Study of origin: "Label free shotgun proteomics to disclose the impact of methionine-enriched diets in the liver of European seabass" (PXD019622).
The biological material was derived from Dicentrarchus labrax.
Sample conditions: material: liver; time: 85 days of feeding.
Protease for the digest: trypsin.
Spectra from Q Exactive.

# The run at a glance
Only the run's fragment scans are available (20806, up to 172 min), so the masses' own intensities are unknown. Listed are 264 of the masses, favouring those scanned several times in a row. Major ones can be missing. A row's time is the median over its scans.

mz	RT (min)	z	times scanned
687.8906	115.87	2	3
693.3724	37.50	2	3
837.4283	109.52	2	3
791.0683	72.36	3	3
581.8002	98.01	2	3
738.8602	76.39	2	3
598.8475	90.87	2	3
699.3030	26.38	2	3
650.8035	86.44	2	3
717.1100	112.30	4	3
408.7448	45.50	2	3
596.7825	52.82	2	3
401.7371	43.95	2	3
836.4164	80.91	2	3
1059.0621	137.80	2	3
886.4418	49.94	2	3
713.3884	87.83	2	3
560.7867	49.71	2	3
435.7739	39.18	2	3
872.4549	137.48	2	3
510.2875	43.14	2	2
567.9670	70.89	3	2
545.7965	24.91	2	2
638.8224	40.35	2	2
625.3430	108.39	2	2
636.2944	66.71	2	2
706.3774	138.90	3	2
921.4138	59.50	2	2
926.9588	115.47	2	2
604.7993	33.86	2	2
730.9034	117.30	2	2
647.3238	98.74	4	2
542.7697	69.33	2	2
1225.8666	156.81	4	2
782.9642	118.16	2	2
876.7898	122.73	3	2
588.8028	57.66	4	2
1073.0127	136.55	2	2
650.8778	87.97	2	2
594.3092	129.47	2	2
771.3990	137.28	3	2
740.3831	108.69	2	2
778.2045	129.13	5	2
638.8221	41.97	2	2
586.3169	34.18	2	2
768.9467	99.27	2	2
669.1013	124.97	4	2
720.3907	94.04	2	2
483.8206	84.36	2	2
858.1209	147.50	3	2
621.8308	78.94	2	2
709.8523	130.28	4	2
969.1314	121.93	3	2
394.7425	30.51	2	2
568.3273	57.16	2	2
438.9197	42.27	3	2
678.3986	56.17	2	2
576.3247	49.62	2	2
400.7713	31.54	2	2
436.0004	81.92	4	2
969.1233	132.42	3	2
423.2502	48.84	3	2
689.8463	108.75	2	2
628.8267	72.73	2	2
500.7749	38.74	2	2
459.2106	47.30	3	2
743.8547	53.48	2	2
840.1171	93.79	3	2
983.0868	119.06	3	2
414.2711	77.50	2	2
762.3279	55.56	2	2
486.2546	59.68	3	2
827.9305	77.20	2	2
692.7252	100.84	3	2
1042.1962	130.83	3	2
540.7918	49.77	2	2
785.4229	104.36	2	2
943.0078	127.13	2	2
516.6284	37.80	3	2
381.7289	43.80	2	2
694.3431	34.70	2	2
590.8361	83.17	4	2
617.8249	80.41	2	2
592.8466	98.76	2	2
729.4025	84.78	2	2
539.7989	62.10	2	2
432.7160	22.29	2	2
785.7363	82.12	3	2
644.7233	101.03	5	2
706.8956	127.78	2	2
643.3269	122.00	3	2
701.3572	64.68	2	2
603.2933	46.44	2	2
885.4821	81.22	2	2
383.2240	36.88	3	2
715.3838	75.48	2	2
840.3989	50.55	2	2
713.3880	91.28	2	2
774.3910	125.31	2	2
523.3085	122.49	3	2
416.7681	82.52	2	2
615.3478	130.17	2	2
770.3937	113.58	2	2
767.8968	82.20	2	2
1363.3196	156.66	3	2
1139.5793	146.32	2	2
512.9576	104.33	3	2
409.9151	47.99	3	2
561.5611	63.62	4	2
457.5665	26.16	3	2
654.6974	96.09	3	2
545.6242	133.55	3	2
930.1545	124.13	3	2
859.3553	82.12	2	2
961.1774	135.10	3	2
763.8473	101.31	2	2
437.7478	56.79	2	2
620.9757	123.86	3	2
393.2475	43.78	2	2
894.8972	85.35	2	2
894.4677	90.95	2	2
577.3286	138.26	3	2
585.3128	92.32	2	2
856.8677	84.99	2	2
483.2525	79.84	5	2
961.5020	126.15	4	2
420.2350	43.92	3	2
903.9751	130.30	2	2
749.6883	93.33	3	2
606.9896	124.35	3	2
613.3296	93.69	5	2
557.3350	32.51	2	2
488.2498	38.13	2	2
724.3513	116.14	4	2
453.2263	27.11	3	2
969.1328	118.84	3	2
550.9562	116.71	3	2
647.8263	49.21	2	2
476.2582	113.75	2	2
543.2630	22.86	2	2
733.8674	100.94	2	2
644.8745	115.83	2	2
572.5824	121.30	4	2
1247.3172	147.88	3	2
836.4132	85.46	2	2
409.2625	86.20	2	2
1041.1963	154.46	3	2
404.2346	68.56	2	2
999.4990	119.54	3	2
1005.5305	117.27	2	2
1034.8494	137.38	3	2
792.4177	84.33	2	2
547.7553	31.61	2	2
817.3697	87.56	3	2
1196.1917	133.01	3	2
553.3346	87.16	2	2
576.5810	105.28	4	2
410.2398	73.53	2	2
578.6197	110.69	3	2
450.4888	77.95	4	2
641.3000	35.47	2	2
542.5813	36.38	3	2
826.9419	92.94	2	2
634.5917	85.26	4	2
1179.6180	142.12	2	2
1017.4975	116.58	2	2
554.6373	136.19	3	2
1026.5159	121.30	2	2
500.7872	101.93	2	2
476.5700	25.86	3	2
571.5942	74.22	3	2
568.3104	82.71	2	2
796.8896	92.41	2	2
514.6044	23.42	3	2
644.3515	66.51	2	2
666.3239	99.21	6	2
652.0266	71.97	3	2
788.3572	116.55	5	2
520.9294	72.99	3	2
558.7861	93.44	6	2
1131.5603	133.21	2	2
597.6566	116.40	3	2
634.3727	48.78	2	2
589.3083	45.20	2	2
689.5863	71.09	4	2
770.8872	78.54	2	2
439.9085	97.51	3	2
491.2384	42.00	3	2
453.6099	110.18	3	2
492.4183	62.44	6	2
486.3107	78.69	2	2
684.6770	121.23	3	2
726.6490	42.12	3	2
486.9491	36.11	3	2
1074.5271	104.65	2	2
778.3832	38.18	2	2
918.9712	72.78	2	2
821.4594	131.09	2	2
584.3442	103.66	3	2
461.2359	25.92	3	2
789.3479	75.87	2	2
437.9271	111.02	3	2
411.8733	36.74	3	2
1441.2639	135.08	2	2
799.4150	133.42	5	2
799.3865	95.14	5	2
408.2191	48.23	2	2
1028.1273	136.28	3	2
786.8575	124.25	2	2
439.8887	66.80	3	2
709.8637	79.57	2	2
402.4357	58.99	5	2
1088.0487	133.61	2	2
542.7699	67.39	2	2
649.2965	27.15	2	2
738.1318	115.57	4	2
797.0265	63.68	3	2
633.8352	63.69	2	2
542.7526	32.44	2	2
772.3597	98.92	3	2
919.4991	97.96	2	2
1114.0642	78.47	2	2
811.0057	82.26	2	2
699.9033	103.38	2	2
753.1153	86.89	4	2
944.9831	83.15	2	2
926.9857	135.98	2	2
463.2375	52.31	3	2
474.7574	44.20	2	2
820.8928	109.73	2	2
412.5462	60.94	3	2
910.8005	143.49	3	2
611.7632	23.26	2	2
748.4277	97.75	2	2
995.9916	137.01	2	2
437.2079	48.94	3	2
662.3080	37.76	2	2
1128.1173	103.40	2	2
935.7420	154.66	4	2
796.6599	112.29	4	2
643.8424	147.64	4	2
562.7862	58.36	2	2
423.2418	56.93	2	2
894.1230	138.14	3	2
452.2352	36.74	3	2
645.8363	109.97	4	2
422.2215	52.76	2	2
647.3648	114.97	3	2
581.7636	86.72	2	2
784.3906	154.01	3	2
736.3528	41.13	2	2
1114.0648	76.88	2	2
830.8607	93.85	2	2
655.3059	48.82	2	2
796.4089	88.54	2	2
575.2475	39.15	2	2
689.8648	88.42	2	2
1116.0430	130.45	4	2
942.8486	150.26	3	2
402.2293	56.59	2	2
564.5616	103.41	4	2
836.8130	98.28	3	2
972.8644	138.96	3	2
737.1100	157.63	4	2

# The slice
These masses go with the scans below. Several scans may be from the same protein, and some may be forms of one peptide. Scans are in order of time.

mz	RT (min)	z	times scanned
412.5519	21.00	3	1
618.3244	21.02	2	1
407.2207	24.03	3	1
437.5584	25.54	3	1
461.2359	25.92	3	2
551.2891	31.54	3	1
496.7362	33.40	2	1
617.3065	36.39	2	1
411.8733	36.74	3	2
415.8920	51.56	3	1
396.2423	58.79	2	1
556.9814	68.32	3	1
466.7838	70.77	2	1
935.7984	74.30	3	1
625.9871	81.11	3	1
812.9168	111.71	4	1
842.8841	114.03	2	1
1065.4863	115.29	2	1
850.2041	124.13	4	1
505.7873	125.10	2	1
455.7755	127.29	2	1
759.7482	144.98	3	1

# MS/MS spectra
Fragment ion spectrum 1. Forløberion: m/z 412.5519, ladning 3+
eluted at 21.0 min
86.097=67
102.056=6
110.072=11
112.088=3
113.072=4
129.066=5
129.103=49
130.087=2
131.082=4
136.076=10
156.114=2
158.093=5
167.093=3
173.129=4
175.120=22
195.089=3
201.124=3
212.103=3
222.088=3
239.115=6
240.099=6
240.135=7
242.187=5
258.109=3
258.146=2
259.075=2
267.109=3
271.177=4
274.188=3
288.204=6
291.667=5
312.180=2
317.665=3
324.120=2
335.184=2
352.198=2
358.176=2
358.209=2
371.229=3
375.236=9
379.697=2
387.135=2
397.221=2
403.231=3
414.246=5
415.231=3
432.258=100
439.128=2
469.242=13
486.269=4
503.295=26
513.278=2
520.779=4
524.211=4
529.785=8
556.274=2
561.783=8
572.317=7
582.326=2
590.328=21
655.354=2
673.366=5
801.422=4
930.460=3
Peptide: LKEQM[Oxidation]SAGSLR
Certainty: 0.99
Close rivals: none close
From: Probable imidazolonepropionase (amdhd1, A0A8P4KDE5)
Peak annotations:
y_4: 432.258
imm L/I: 86.097
y_5: 503.295
y_1: 175.120
y_6: 590.328
y_3: 375.236
y_10-CH4SO++: 529.785
y_10++: 561.783
y_6-H2O: 572.317
internal KE-H2O: 240.135
imm E: 102.056
internal EQ-H2O: 240.099
y_2: 288.204
y_7-CH4SO: 673.366
internal AG: 129.066
b_2: 242.187
y_4-H2O: 414.246
y_1-NH3: 158.093
y_8-CH4SO: 801.422
y_5-NH3: 486.269
y_2-NH3: 271.177
internal SL-CO: 173.129
y_4-NH3: 415.231
internal SL: 201.124
imm R-NH3: 112.088
internal EQ: 258.109
b_3: 371.229
internal KE: 258.146
b_5-CH4SO: 582.326
b_6-H2O++: 358.176
y_3-NH3: 358.209

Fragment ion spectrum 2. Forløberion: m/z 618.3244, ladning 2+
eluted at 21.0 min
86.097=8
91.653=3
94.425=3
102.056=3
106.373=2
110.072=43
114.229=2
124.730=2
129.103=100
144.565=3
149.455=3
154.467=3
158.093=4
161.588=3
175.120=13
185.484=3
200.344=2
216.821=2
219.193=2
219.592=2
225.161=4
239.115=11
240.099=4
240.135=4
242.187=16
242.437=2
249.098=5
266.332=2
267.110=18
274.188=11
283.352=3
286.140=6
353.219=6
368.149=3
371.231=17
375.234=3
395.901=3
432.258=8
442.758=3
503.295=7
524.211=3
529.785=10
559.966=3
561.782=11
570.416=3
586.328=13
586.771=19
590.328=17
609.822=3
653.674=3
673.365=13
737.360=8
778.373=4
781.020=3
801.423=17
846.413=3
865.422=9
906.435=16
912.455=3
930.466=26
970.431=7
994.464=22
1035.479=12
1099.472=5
The same neutral mass as scan 1, in a different charge state and at about the same time. Recurring here: scan 1's b_2, b_3, y_1, y_3, y_4, y_5, y_6 and y_10++.
Peptide: LKEQM[Oxidation]SAGSLR
Certainty: 0.99
Close rivals: none close
From: Probable imidazolonepropionase (amdhd1, A0A8P4KDE5)
Peak annotations:
y_9-CH4SO: 930.466
y_9: 994.464
y_6: 590.328
b_3: 371.231
y_8-CH4SO: 801.423
b_2: 242.187
y_1: 175.120
y_7-CH4SO: 673.365
prec-CH4SO++: 586.328
y_10++: 561.782
y_10-CH4SO++: 529.785
y_8: 865.422
y_4: 432.258
y_7: 737.360
imm L/I: 86.097
y_5: 503.295
b_3-H2O: 353.219
b_2-NH3: 225.161
y_1-NH3: 158.093
y_3: 375.234
imm E: 102.056

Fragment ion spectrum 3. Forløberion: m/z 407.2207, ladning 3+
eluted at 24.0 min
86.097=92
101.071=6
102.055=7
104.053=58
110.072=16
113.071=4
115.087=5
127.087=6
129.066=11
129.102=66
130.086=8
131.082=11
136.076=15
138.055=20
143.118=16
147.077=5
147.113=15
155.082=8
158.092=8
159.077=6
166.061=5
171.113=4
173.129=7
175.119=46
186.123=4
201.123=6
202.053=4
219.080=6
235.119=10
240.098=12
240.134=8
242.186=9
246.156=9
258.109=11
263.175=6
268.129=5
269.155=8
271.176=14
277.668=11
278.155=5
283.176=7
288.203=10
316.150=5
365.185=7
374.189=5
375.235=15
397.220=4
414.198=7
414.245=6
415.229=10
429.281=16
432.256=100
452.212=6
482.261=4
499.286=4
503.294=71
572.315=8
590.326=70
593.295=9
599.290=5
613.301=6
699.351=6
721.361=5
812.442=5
Relative to scan 1, this peptide measures about 15.99 Da lighter. The peaks in common include scan 1's b_2, y_1, y_2, y_3, y_4, y_5 and y_6.
Peptide: LKEQMSAGSLR
Certainty: 0.95
Close rivals: none close
From: Probable imidazolonepropionase (amdhd1, A0A8P4KDE5)
Peak annotations:
y_4: 432.256
imm L/I: 86.097
y_5: 503.294
y_6: 590.326
imm M: 104.053
y_1: 175.119
y_3: 375.235
y_2-NH3: 271.176
internal EQ-H2O: 240.098
internal EQ: 258.109
internal AG: 129.066
internal SA-CO: 131.082
y_4-NH3: 415.229
y_2: 288.203
b_2: 242.186
y_6-H2O: 572.315
y_1-NH3: 158.092
imm E: 102.055
internal SL-CO: 173.129
b_5-NH3: 613.301
internal SA: 159.077
internal MS: 219.080
internal SL: 201.123
b_6-H2O: 699.351
imm Q: 101.071
y_4-H2O: 414.245
y_7: 721.361
b_4: 499.286
b_4-NH3: 482.261

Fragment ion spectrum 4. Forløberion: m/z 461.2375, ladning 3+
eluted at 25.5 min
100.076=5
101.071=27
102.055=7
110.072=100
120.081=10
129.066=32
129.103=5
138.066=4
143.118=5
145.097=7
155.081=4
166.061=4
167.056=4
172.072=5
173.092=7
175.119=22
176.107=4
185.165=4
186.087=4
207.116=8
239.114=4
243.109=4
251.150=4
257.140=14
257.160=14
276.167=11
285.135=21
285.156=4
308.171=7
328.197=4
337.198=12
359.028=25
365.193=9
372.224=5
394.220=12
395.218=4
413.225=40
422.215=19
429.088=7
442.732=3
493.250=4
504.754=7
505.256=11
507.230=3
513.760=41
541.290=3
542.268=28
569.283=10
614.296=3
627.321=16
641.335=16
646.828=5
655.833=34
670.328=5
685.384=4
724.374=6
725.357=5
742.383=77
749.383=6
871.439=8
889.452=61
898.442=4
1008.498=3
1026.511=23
Peptide: AGGGIHFTVEHTR
Certainty: 0.99
Close rivals: none close
From: Probable imidazolonepropionase (amdhd1, A0A8P4KDE5)
Peak annotations:
imm H: 110.072
y_6: 742.383
y_7: 889.452
y_8++: 513.760
y_3: 413.225
y_12++: 655.833
b_2: 129.066
y_4: 542.268
a_2: 101.071
y_8: 1026.511
y_1: 175.119
internal HF: 285.135
y_5: 641.335
y_11++: 627.321
internal HF-CO: 257.140
y_2: 276.167
imm F: 120.081
internal GGIH: 365.193
y_3++: 207.116
y_7-H2O: 871.439
internal GIH: 308.171
imm E: 102.055
y_8-H2O++: 504.754
y_6-H2O: 724.374
internal GGG: 172.072
y_6-NH3: 725.357
y_12-H2O++: 646.828
internal GGGI: 285.156
internal HT: 239.114
b_6: 493.250
b_4: 243.109
y_3-H2O: 395.218
b_3: 186.087
internal IH: 251.150
y_8-H2O: 1008.498

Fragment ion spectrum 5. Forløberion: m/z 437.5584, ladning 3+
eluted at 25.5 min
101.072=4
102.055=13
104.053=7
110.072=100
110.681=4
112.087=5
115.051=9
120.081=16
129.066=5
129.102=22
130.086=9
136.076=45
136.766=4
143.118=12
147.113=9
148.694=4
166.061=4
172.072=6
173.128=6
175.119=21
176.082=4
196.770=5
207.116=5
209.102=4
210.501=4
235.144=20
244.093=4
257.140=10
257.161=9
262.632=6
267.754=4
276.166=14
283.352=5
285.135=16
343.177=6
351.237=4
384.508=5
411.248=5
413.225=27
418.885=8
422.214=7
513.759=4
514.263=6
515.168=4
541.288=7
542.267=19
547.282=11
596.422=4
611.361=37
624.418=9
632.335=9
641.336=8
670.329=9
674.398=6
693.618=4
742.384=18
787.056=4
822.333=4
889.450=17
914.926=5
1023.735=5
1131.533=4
Compared with scan 4, the neutral mass is about 71.04 Da lighter. Recurring here: scan 4's y_2, y_3, y_3++, y_4, y_5, y_6, y_7 and y_8++. Shifted by that mass: scan 4's b_3 to 115.051 (b_2 here), b_4 to 172.072 (b_3 here), b_6 to 422.214 (b_5 here).
Peptide: GGGIHFTVEHTR
Certainty: 0.99
Close rivals: none close
From: Probable imidazolonepropionase (amdhd1, A0A8P4KDE5)
Peak annotations:
imm H: 110.072
y_3: 413.225
y_1: 175.119
y_4: 542.267
y_6: 742.384
y_7: 889.450
internal HF: 285.135
imm F: 120.081
y_2: 276.166
imm E: 102.055
internal HF-CO: 257.140
b_7: 670.329
b_2: 115.051
y_5: 641.336
b_5: 422.214
b_3: 172.072
y_4-H2O++: 262.632
y_3++: 207.116
imm R-NH3: 112.087
y_8++: 513.759

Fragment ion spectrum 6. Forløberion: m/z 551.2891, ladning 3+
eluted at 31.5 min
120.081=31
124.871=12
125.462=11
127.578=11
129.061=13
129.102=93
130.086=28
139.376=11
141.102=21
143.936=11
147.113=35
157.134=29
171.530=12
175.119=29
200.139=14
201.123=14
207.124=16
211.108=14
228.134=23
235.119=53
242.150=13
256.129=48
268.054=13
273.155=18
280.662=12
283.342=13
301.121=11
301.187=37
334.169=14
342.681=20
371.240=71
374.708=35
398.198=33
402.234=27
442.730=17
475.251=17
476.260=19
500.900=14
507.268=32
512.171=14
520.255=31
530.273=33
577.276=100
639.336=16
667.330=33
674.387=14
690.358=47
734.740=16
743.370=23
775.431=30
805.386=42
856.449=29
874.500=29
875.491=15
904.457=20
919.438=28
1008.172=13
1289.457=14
Peptide: no confident match

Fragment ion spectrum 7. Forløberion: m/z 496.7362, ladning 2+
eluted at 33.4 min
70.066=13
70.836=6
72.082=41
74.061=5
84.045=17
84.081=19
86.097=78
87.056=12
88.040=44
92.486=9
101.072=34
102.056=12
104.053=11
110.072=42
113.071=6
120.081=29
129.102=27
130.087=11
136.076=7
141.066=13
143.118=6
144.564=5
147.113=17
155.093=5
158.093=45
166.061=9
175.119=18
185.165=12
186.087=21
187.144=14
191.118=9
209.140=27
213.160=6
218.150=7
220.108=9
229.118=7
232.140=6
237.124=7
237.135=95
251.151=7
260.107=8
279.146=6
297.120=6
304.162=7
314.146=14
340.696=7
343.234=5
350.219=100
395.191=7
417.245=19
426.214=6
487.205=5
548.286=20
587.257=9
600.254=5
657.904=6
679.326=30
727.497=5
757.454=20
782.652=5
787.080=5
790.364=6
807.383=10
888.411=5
Peptide: NAQMMIER
Certainty: 0.99
Close rivals: none close
From: D-serine dehydratase-like domain-containing protein (A0A8C4NYK0)
Peak annotations:
imm L/I: 86.097
a_2: 158.093
imm Q: 101.072
y_5: 679.326
b_2: 186.087
y_4: 548.286
y_3: 417.245
y_1: 175.119
imm E-H2O: 84.045
b_3: 314.146
imm E: 102.056
a_1: 87.056
imm M: 104.053
y_6: 807.383
y_2: 304.162
y_6-H2O++: 395.191
y_6-NH3: 790.364
b_3-NH3: 297.120

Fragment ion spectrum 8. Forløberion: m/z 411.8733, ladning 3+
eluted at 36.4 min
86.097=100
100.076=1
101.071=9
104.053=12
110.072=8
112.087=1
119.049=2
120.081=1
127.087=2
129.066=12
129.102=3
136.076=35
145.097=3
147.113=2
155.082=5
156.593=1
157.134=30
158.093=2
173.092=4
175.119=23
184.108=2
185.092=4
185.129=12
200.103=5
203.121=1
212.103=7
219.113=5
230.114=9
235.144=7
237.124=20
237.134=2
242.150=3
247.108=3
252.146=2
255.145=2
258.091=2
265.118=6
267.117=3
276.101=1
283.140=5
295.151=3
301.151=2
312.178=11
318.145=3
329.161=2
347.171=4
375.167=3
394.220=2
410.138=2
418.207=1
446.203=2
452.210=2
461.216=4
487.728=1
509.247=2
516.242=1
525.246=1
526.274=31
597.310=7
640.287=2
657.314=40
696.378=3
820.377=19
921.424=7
Peptide: LAGATYMDVHR
Certainty: 0.99
Close rivals: none close
From: Probable imidazolonepropionase (amdhd1, A0A8P4KDE5)
Peak annotations:
imm L/I: 86.097
y_5: 657.314
imm Y: 136.076
y_4: 526.274
a_2: 157.134
y_1: 175.119
internal TY-CO: 237.124
y_6: 820.377
b_2: 185.129
internal AG: 129.066
imm M: 104.053
y_2: 312.178
internal GAT: 230.114
internal AG-CO: 101.071
imm H: 110.072
y_7: 921.424
internal GAT-H2O: 212.103
internal TY: 265.118
internal AT-H2O: 155.082
internal AGA: 200.103
y_7++: 461.216
internal AT: 173.092
y_2-NH3: 295.151
internal TY-H2O: 247.108
b_3: 242.150
internal AT-CO: 145.097
y_4-NH3: 509.247
internal AGAT: 301.151
y_1-NH3: 158.093
internal YMD: 410.138
y_7-H2O++: 452.210
y_3-NH3: 394.220
y_5++: 329.161
internal VH: 237.134
y_5-NH3: 640.287
y_8-H2O++: 487.728
imm R-NH3: 112.087
y_9++: 525.246
y_2++: 156.593
y_9-H2O++: 516.242

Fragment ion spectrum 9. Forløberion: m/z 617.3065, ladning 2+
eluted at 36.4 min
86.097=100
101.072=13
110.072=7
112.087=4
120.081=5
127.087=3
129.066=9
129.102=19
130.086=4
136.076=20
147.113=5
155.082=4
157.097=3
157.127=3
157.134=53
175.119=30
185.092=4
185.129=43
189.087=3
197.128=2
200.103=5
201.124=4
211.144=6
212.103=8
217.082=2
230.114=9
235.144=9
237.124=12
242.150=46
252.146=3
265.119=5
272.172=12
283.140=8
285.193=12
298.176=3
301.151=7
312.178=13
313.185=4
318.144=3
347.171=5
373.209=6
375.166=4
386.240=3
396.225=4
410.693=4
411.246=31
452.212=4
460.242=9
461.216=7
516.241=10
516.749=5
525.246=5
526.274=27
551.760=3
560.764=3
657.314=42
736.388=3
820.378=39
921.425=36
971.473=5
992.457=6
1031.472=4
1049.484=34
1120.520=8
Same neutral mass as scan 8, in a different charge state and at about the same time. Recurring here: scan 8's y_1, y_2, y_4, y_5, y_6, y_7, y_7++ and y_9++.
Peptide: LAGATYMDVHR
Certainty: 0.99
Close rivals: none close
From: Probable imidazolonepropionase (amdhd1, A0A8P4KDE5)
Peak annotations:
imm L/I: 86.097
a_2: 157.134
b_3: 242.150
b_2: 185.129
y_5: 657.314
y_6: 820.378
y_7: 921.425
y_9: 1049.484
y_3: 411.246
y_1: 175.119
y_4: 526.274
imm Y: 136.076
y_2: 312.178
internal AG-CO: 101.072
a_4: 285.193
internal TY-CO: 237.124
y_9-H2O++: 516.241
internal GAT: 230.114
internal AG: 129.066
internal GAT-H2O: 212.103
y_10: 1120.520
imm H: 110.072
y_7++: 461.216
internal AGAT: 301.151
y_8: 992.457
internal AGA: 200.103
y_9++: 525.246
internal TY: 265.119
b_4: 313.185
y_7-H2O++: 452.212
y_6++: 410.693
imm R-NH3: 112.087
y_9-H2O: 1031.472
b_5-H2O: 396.225
y_10++: 560.764
y_10-H2O++: 551.760

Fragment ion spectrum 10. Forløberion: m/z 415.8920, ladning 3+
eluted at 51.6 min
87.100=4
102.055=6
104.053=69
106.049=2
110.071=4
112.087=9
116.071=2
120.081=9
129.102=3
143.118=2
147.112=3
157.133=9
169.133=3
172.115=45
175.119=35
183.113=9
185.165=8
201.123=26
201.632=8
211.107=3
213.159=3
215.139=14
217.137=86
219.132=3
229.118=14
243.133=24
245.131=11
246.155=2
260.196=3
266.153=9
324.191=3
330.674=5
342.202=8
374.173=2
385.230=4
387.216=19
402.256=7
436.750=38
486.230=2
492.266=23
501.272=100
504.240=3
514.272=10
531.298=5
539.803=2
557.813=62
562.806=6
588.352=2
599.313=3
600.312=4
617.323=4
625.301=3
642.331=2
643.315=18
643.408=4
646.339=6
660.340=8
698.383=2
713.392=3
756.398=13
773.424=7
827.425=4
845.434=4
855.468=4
Peptide: MLEVIEEARR
Certainty: 0.99
Close rivals: none close
From: Probable imidazolonepropionase (amdhd1, A0A8P4KDE5)
Peak annotations:
y_8++: 501.272
a_2: 217.137
imm M: 104.053
y_9++: 557.813
y_7++: 436.750
y_1: 175.119
internal EV-CO: 201.123
internal LE: 243.133
y_8-H2O++: 492.266
y_6++: 387.216
y_5-NH3: 643.315
internal LE-CO: 215.139
internal EV: 229.118
y_6-NH3: 756.398
b_2: 245.131
y_4-NH3: 514.272
imm R-NH3: 112.087
y_4++: 266.153
y_5: 660.340
internal LEV: 342.202
y_3++: 201.632
internal VI-CO: 185.165
y_3: 402.256
y_6: 773.424
imm E: 102.055
y_4: 531.298
y_5++: 330.674
y_3-NH3: 385.230
y_7-NH3: 855.468
internal EV-H2O: 211.107
internal LEV-H2O: 324.191
internal VI: 213.159
internal EEAR: 486.230
b_3: 374.173
y_5-H2O: 642.331

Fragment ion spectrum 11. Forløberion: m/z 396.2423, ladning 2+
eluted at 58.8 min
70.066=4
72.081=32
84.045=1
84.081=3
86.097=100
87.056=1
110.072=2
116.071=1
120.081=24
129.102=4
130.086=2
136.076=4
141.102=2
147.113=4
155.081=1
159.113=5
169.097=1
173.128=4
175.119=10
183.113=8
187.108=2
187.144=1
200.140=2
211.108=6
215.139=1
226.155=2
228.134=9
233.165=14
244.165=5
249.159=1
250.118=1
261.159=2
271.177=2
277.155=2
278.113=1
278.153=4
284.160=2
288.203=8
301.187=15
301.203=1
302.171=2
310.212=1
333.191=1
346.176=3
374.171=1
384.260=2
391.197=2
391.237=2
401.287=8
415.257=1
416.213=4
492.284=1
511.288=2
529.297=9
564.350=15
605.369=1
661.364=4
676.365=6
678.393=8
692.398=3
Peptide: VAGYLLR
Certainty: 0.95
Close rivals: none close
From: C3H1-type domain-containing protein (LOC127371805, A0A8C4IE29)
Peak annotations:
imm L/I: 86.097
imm V: 72.081
y_4: 564.350
y_1: 175.119
b_3: 228.134
y_3: 401.287
y_2: 288.203
imm Y: 136.076
y_2-NH3: 271.177
a_3: 200.140
b_4: 391.197
internal YL: 277.155
y_3-NH3: 384.260
internal YL-CO: 249.159

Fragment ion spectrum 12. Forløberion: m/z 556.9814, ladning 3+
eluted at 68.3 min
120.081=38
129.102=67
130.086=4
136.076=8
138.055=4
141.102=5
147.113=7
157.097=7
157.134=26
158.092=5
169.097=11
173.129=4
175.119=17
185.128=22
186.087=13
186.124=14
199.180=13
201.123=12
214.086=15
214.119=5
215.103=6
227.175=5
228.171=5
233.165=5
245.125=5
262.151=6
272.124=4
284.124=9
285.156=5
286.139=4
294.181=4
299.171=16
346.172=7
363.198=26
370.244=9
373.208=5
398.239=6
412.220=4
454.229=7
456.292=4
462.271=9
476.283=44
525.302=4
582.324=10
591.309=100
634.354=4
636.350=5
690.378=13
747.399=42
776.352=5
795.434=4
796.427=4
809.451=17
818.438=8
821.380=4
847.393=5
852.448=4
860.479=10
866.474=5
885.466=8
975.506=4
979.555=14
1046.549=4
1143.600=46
Peptide: IANVKPADLGVDITSR
Certainty: 0.99
Close rivals: none close
From: Electron transfer flavoprotein subunit beta (A0A8C4DI77)
Peak annotations:
y_5: 591.309
internal GV-CO: 129.102
y_11: 1143.600
y_4: 476.283
y_7: 747.399
y_3: 363.198
a_2: 157.134
b_2: 185.128
b_8: 809.451
y_1: 175.119
b_3: 299.171
b_10: 979.555
internal NV-CO: 186.124
internal AN: 186.087
y_6: 690.378
internal PA: 169.097
y_8: 860.479
internal PAD: 284.124
a_4: 370.244
internal GV: 157.097
internal PADLG: 454.229
y_3-NH3: 346.172
b_4: 398.239
y_2: 262.151
internal VD: 215.103
internal PA-CO: 141.102
internal VK: 228.171
internal ANV: 285.156
y_12++: 636.350
y_1-NH3: 158.092
y_2-NH3: 245.125
internal NV: 214.119
y_9: 975.506
internal GVD: 272.124
internal KPAD: 412.220
y_10: 1046.549
internal DLG: 286.139

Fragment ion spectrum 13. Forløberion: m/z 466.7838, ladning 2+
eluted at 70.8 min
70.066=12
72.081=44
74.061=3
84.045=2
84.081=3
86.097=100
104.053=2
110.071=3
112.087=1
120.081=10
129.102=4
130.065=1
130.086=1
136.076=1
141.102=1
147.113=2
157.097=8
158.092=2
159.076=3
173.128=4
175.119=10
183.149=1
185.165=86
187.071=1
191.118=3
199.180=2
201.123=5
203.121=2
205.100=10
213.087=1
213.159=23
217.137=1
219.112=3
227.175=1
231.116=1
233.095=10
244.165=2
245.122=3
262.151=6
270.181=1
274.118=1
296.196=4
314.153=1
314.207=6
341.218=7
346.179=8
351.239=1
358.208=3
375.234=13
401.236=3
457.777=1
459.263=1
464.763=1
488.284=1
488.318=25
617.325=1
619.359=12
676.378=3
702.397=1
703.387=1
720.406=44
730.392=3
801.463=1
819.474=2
Peptide: LVTMLISR
Certainty: 0.99
Close rivals: none close
From: Purine nucleoside phosphorylase (pnp4b, A0A8P4GNP7)
Peak annotations:
imm L/I: 86.097
a_2: 185.165
y_6: 720.406
imm V: 72.081
y_4: 488.318
b_2: 213.159
y_3: 375.234
y_5: 619.359
internal TM: 233.095
y_1: 175.119
internal TM-CO: 205.100
internal TML: 346.179
b_3: 314.207
y_2: 262.151
internal VT: 201.123
b_3-H2O: 296.196
internal VT-CO: 173.128
imm T: 74.061
y_2-NH3: 245.122
y_7-H2O++: 401.236
y_3-NH3: 358.208
y_7: 819.474
imm M: 104.053
internal LI-CO: 199.180
y_1-NH3: 158.092
imm R-NH3: 112.087
internal TMLI: 459.263
internal LI: 227.175
y_6-H2O: 702.397
y_7-H2O: 801.463
prec-H2O++: 457.777

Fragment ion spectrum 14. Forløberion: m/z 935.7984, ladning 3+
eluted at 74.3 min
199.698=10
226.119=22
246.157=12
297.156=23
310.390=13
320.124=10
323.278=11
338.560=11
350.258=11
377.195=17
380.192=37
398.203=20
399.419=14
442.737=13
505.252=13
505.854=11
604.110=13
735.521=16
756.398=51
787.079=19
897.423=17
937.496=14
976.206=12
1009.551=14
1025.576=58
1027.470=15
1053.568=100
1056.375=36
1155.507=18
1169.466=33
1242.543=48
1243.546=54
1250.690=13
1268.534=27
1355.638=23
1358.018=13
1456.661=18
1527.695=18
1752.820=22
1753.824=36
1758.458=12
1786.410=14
Peptide: RSPVTSQPTVPQATLSEETYQQMAR
Certainty: 0.90
Close rivals: none close
From: Phosphodiesterase (pde4a, A0A8C4HXQ0)
Peak annotations:
b_10: 1053.568
a_10: 1025.576
y_10 iso1: 1243.546
b_7: 756.398
y_10: 1242.543
y_15 iso1: 1753.824
internal PQA: 297.156
y_11: 1355.638
y_15: 1752.820
internal PQAT: 398.203
y_13: 1527.695
y_9: 1155.507
y_12: 1456.661
y_3: 377.195
y_7: 897.423
y_4: 505.252
y_2: 246.157

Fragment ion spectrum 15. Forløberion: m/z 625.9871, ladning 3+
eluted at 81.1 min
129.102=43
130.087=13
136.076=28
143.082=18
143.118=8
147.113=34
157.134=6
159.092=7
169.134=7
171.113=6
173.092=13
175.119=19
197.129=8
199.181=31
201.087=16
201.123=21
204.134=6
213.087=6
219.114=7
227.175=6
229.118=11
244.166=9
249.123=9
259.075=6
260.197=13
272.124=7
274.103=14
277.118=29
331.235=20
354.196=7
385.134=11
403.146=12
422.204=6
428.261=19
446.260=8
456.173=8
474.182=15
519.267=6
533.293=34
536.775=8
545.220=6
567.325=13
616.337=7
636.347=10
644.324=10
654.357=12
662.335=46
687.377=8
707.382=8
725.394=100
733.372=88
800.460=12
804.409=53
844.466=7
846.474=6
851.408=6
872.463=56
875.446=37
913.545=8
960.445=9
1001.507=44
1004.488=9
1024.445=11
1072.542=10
Peptide: KGPNGISAFEAAAESDAIK
Certainty: 0.99
Close rivals: none close
From: Myotrophin (mtpn, A0A8P4GA43)
Peak annotations:
b_8: 725.394
y_7: 733.372
b_9: 872.463
y_8: 804.409
y_6: 662.335
b_10: 1001.507
y_1-H2O: 129.102
y_9: 875.446
y_5: 533.293
y_1: 147.113
internal FE: 277.118
internal IS: 201.123
y_3: 331.235
internal AA: 143.082
internal EA: 201.087
internal SDA: 274.103
y_1-NH3: 130.087
y_2: 260.197
internal EA-CO: 173.092
b_6: 567.325
b_7: 654.357
internal AESD: 403.146
b_11: 1072.542
b_7-H2O: 636.347
y_6-H2O: 644.324
y_10: 1004.488
internal FE-CO: 249.123
internal GI-CO: 143.118
y_4: 446.260
b_8-H2O: 707.382
b_11++: 536.775
internal EAA: 272.124
b_8-H2O++: 354.196
a_9: 844.466
b_5-NH3++: 219.114
internal GI: 171.113

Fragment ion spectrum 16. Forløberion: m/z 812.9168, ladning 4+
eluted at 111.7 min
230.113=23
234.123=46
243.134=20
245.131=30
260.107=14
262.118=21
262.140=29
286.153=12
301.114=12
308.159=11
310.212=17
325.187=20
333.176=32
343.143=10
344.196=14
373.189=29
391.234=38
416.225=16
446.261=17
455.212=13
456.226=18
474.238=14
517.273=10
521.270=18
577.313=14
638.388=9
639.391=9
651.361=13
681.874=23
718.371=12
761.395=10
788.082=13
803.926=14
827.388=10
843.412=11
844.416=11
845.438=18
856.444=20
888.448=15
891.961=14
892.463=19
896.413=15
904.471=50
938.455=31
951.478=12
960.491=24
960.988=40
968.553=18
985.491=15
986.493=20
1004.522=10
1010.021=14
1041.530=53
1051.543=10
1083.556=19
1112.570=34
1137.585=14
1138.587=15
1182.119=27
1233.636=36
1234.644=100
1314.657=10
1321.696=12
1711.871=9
Peptide: none found

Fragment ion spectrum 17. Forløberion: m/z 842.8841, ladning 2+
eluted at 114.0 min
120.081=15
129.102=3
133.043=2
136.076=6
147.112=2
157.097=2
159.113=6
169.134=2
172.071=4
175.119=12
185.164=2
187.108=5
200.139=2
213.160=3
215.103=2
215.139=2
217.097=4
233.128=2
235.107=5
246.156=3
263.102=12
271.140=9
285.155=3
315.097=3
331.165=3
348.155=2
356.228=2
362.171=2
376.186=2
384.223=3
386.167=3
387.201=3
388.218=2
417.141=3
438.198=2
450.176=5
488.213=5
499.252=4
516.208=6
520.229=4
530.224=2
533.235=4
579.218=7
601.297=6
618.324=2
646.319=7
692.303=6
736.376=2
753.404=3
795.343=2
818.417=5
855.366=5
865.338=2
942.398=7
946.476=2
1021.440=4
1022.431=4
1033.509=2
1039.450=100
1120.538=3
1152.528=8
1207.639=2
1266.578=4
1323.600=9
Peptide: no confident match

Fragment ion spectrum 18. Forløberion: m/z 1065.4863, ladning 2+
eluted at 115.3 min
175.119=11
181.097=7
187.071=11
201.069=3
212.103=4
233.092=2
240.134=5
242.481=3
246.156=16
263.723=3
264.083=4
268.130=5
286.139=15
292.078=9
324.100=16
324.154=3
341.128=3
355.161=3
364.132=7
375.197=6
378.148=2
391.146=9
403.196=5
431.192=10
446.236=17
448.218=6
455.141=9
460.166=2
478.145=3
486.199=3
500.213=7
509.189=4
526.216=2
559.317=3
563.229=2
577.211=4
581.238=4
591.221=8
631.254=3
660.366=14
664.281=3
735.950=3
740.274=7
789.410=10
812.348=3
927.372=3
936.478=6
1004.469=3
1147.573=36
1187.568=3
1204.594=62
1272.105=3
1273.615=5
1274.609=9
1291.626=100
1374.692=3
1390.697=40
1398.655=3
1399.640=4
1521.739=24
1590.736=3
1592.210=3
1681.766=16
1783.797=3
Peptide: EGVYC[Carbamidomethyl]MVSGPNFETIAEAR
Certainty: 0.99
Close rivals: none close
From: Purine nucleoside phosphorylase (pnp4b, A0A8P4GNP7)
Peak annotations:
y_12: 1291.626
y_11: 1204.594
y_13: 1390.697
y_10: 1147.573
y_14: 1521.739
y_4: 446.236
y_15: 1681.766
y_2: 246.156
internal YC[Carbamidomethyl]: 324.100
b_3: 286.139
y_6: 660.366
b_2: 187.071
y_1: 175.119
y_7: 789.410
b_4-H2O: 431.192
internal YC[Carbamidomethyl]M: 455.141
y_12-NH3: 1274.609
internal C[Carbamidomethyl]MV: 391.146
internal C[Carbamidomethyl]M: 292.078
b_5-H2O: 591.221
b_6: 740.274
y_3: 375.197
y_8: 936.478
y_12-H2O: 1273.615
b_3-H2O: 268.130
internal PN: 212.103
internal C[Carbamidomethyl]M-CO: 264.083
y_5: 559.317
y_11-NH3: 1187.568

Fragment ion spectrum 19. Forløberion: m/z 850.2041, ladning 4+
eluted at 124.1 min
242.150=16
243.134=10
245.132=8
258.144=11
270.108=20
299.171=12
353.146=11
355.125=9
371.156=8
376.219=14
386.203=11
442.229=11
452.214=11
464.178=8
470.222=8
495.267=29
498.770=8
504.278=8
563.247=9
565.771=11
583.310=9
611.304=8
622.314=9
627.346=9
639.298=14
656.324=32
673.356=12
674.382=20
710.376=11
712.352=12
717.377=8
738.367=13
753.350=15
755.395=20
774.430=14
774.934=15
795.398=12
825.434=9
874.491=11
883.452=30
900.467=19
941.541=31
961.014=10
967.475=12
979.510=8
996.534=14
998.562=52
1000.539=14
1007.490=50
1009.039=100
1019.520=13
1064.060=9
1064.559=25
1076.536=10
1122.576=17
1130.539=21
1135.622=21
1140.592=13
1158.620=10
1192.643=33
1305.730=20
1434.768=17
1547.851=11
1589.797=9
Peptide: VLEENAVQLSGIQPGDTVLELGHGPGLGLQSAAK
Certainty: 0.99
Close rivals: none close
From: Zgc:194242 (A0A8C4HMD3)
Peak annotations:
y_21++: 1009.039
y_11: 998.562
y_13: 1192.643
b_6: 656.324
y_10: 941.541
b_8: 883.452
y_22-NH3++: 1064.559
y_12: 1135.622
b_7: 755.395
internal PGD: 270.108
y_7: 674.382
y_14: 1305.730
b_11-H2O: 1122.576
y_15: 1434.768
internal QL: 242.150
y_16++ iso1: 774.934
b_9: 996.534
b_6-NH3: 639.298
y_16++: 774.430
y_4: 376.219
b_7-NH3: 738.367
b_11: 1140.592
internal AVQ: 299.171
y_18++: 874.491
internal QLSG: 386.203
internal LSG: 258.144
y_16: 1547.851
internal LE: 243.134
y_33++++: 825.434
y_22-H2O++: 1064.060
internal PGDTVL: 583.310
internal PGDTV: 470.222
y_5: 504.278
internal PGDT: 371.156
b_9-NH3: 979.510

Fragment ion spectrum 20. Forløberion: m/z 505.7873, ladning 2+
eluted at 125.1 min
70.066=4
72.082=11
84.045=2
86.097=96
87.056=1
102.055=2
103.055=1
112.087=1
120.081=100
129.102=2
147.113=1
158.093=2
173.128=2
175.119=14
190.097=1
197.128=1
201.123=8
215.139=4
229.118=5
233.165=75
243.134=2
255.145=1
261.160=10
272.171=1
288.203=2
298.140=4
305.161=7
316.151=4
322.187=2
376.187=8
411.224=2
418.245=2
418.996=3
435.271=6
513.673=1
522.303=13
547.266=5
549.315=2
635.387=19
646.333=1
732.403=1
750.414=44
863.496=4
Peptide: FIDLSLFR
Certainty: 0.99
Close rivals: none close
From: Major facilitator superfamily (MFS) profile domain-containing protein (slc16a7, A0A8C4GUE1)
Peak annotations:
imm F: 120.081
imm L/I: 86.097
a_2: 233.165
y_6: 750.414
y_5: 635.387
y_1: 175.119
y_4: 522.303
b_2: 261.160
internal LS: 201.123
b_3: 376.187
y_2-NH3: 305.161
y_3: 435.271
internal ID: 229.118
y_7: 863.496
internal DLS-H2O: 298.140
internal DLS: 316.151
y_2: 322.187
y_1-NH3: 158.093
internal LS-CO: 173.128
y_3-NH3: 418.245
imm R-NH3: 112.087
y_6-H2O: 732.403

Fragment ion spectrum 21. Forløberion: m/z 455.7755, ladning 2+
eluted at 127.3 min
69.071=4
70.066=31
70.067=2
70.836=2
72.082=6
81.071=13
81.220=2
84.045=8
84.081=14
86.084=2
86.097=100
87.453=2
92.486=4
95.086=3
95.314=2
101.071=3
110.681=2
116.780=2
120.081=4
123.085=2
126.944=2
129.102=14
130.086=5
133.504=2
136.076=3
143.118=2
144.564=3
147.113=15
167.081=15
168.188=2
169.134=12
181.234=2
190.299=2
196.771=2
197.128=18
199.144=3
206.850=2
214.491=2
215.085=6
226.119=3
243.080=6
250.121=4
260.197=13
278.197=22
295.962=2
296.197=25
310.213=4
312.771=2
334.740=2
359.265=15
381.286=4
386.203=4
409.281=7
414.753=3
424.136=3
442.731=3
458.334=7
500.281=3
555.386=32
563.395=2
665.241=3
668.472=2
Peptide: [Gln->pyro-Glu]-QMLPVVLK
Certainty: 0.99
Close rivals: none close
From: Protein phosphatase 2, regulatory subunit A, beta b (A0A8P4GND2)
Peak annotations:
imm L/I: 86.097
y_5: 555.386
imm P: 70.066
internal PVV: 296.197
y_5++: 278.197
internal PV: 197.128
y_1: 147.113
y_3: 359.265
y_1-H2O: 129.102
imm K-NH3: 84.081
y_2: 260.197
internal PV-CO: 169.134
a_1: 84.045
y_4: 458.334
internal LPVV: 409.281
b_2: 243.080
a_2: 215.085
imm V: 72.082
y_1-NH3: 130.086
internal LPV: 310.213
internal VV: 199.144
imm Q: 101.071
y_6: 668.472
y_6++: 334.740

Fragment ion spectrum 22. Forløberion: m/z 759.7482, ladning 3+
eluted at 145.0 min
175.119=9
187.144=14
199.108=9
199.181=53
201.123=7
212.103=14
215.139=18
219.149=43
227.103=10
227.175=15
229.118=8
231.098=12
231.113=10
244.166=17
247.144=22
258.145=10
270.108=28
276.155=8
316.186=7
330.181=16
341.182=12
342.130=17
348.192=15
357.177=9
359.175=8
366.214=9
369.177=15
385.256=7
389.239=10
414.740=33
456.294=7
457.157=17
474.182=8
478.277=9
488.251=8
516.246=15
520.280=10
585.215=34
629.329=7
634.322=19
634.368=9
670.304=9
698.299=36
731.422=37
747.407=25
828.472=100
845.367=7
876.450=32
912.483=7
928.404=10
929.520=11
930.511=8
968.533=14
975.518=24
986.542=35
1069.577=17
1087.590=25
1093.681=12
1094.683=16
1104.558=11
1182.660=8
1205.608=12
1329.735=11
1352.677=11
Peptide: FVTLTPGDVFLTGTPPGVGVFR
Certainty: 0.99
Close rivals: none close
From: Fumarylacetoacetate hydrolase domain containing 2A (A0A8C4IHH5)
Peak annotations:
y_8: 828.472
a_2: 219.149
y_7: 731.422
y_10: 986.542
y_8++: 414.740
internal PGD: 270.108
y_11: 1087.590
b_2: 247.144
internal TL: 215.139
y_11-H2O: 1069.577
b_3-H2O: 330.181
internal PGDV: 369.177
internal PGDVF: 516.246
b_3: 348.192
y_10-H2O: 968.533
internal TL-CO: 187.144
y_9: 929.520
y_13-H2O: 1329.735
y_6: 634.368
internal TGTP: 357.177
internal TP: 199.108
y_1: 175.119
y_4: 478.277
y_7++: 366.214
y_12-H2O: 1182.660
b_9-H2O: 912.483
internal PGDVFL: 629.329
internal TLT: 316.186
internal VT: 201.123

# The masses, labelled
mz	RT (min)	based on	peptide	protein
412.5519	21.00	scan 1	LKEQM[Oxidation]SAGSLR	amdhd1
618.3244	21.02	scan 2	LKEQM[Oxidation]SAGSLR	amdhd1
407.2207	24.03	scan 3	LKEQMSAGSLR	amdhd1
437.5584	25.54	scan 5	GGGIHFTVEHTR	amdhd1
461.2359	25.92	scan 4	AGGGIHFTVEHTR	amdhd1
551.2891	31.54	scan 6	unassigned	-
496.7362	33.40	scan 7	NAQMMIER	D-serine dehydratase-like domain-containing protein (A0A8C4NYK0)
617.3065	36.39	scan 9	LAGATYMDVHR	amdhd1
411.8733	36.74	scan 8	LAGATYMDVHR	amdhd1
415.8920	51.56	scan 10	MLEVIEEARR	amdhd1
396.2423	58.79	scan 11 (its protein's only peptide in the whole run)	VAGYLLR	C3H1-type domain-containing protein (A0A8C4IE29) (rests on one peptide)
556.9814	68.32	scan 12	IANVKPADLGVDITSR	Electron transfer flavoprotein subunit beta (A0A8C4DI77)
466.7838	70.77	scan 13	LVTMLISR	pnp4b
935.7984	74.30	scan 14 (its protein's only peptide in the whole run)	RSPVTSQPTVPQATLSEETYQQMAR	pde4a (rests on one peptide)
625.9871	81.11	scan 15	KGPNGISAFEAAAESDAIK	mtpn
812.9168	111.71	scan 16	unassigned	-
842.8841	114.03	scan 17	unassigned	-
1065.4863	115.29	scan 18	EGVYC[Carbamidomethyl]MVSGPNFETIAEAR	pnp4b
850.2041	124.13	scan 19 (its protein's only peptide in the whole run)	VLEENAVQLSGIQPGDTVLELGHGPGLGLQSAAK	Zgc:194242 (A0A8C4HMD3) (rests on one peptide)
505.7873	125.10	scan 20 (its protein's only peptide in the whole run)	FIDLSLFR	slc16a7 (rests on one peptide)
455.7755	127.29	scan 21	[Gln->pyro-Glu]-QMLPVVLK	Protein phosphatase 2, regulatory subunit A, beta b (A0A8P4GND2)
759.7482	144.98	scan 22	FVTLTPGDVFLTGTPPGVGVFR	Fumarylacetoacetate hydrolase domain containing 2A (A0A8C4IHH5)

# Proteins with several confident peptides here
- Scans 1, 2, 3, 4, 5, 8, 9 and 10: 5 peptides of Probable imidazolonepropionase (amdhd1, A0A8P4KDE5). These scans cover residues 104-127, 169-178 and 215-225 of its 432 residues.
- Scans 13 and 18: 2 peptides of Purine nucleoside phosphorylase (pnp4b, A0A8P4GNP7). These scans cover residues 194-212 and 279-286 of its 295 residues.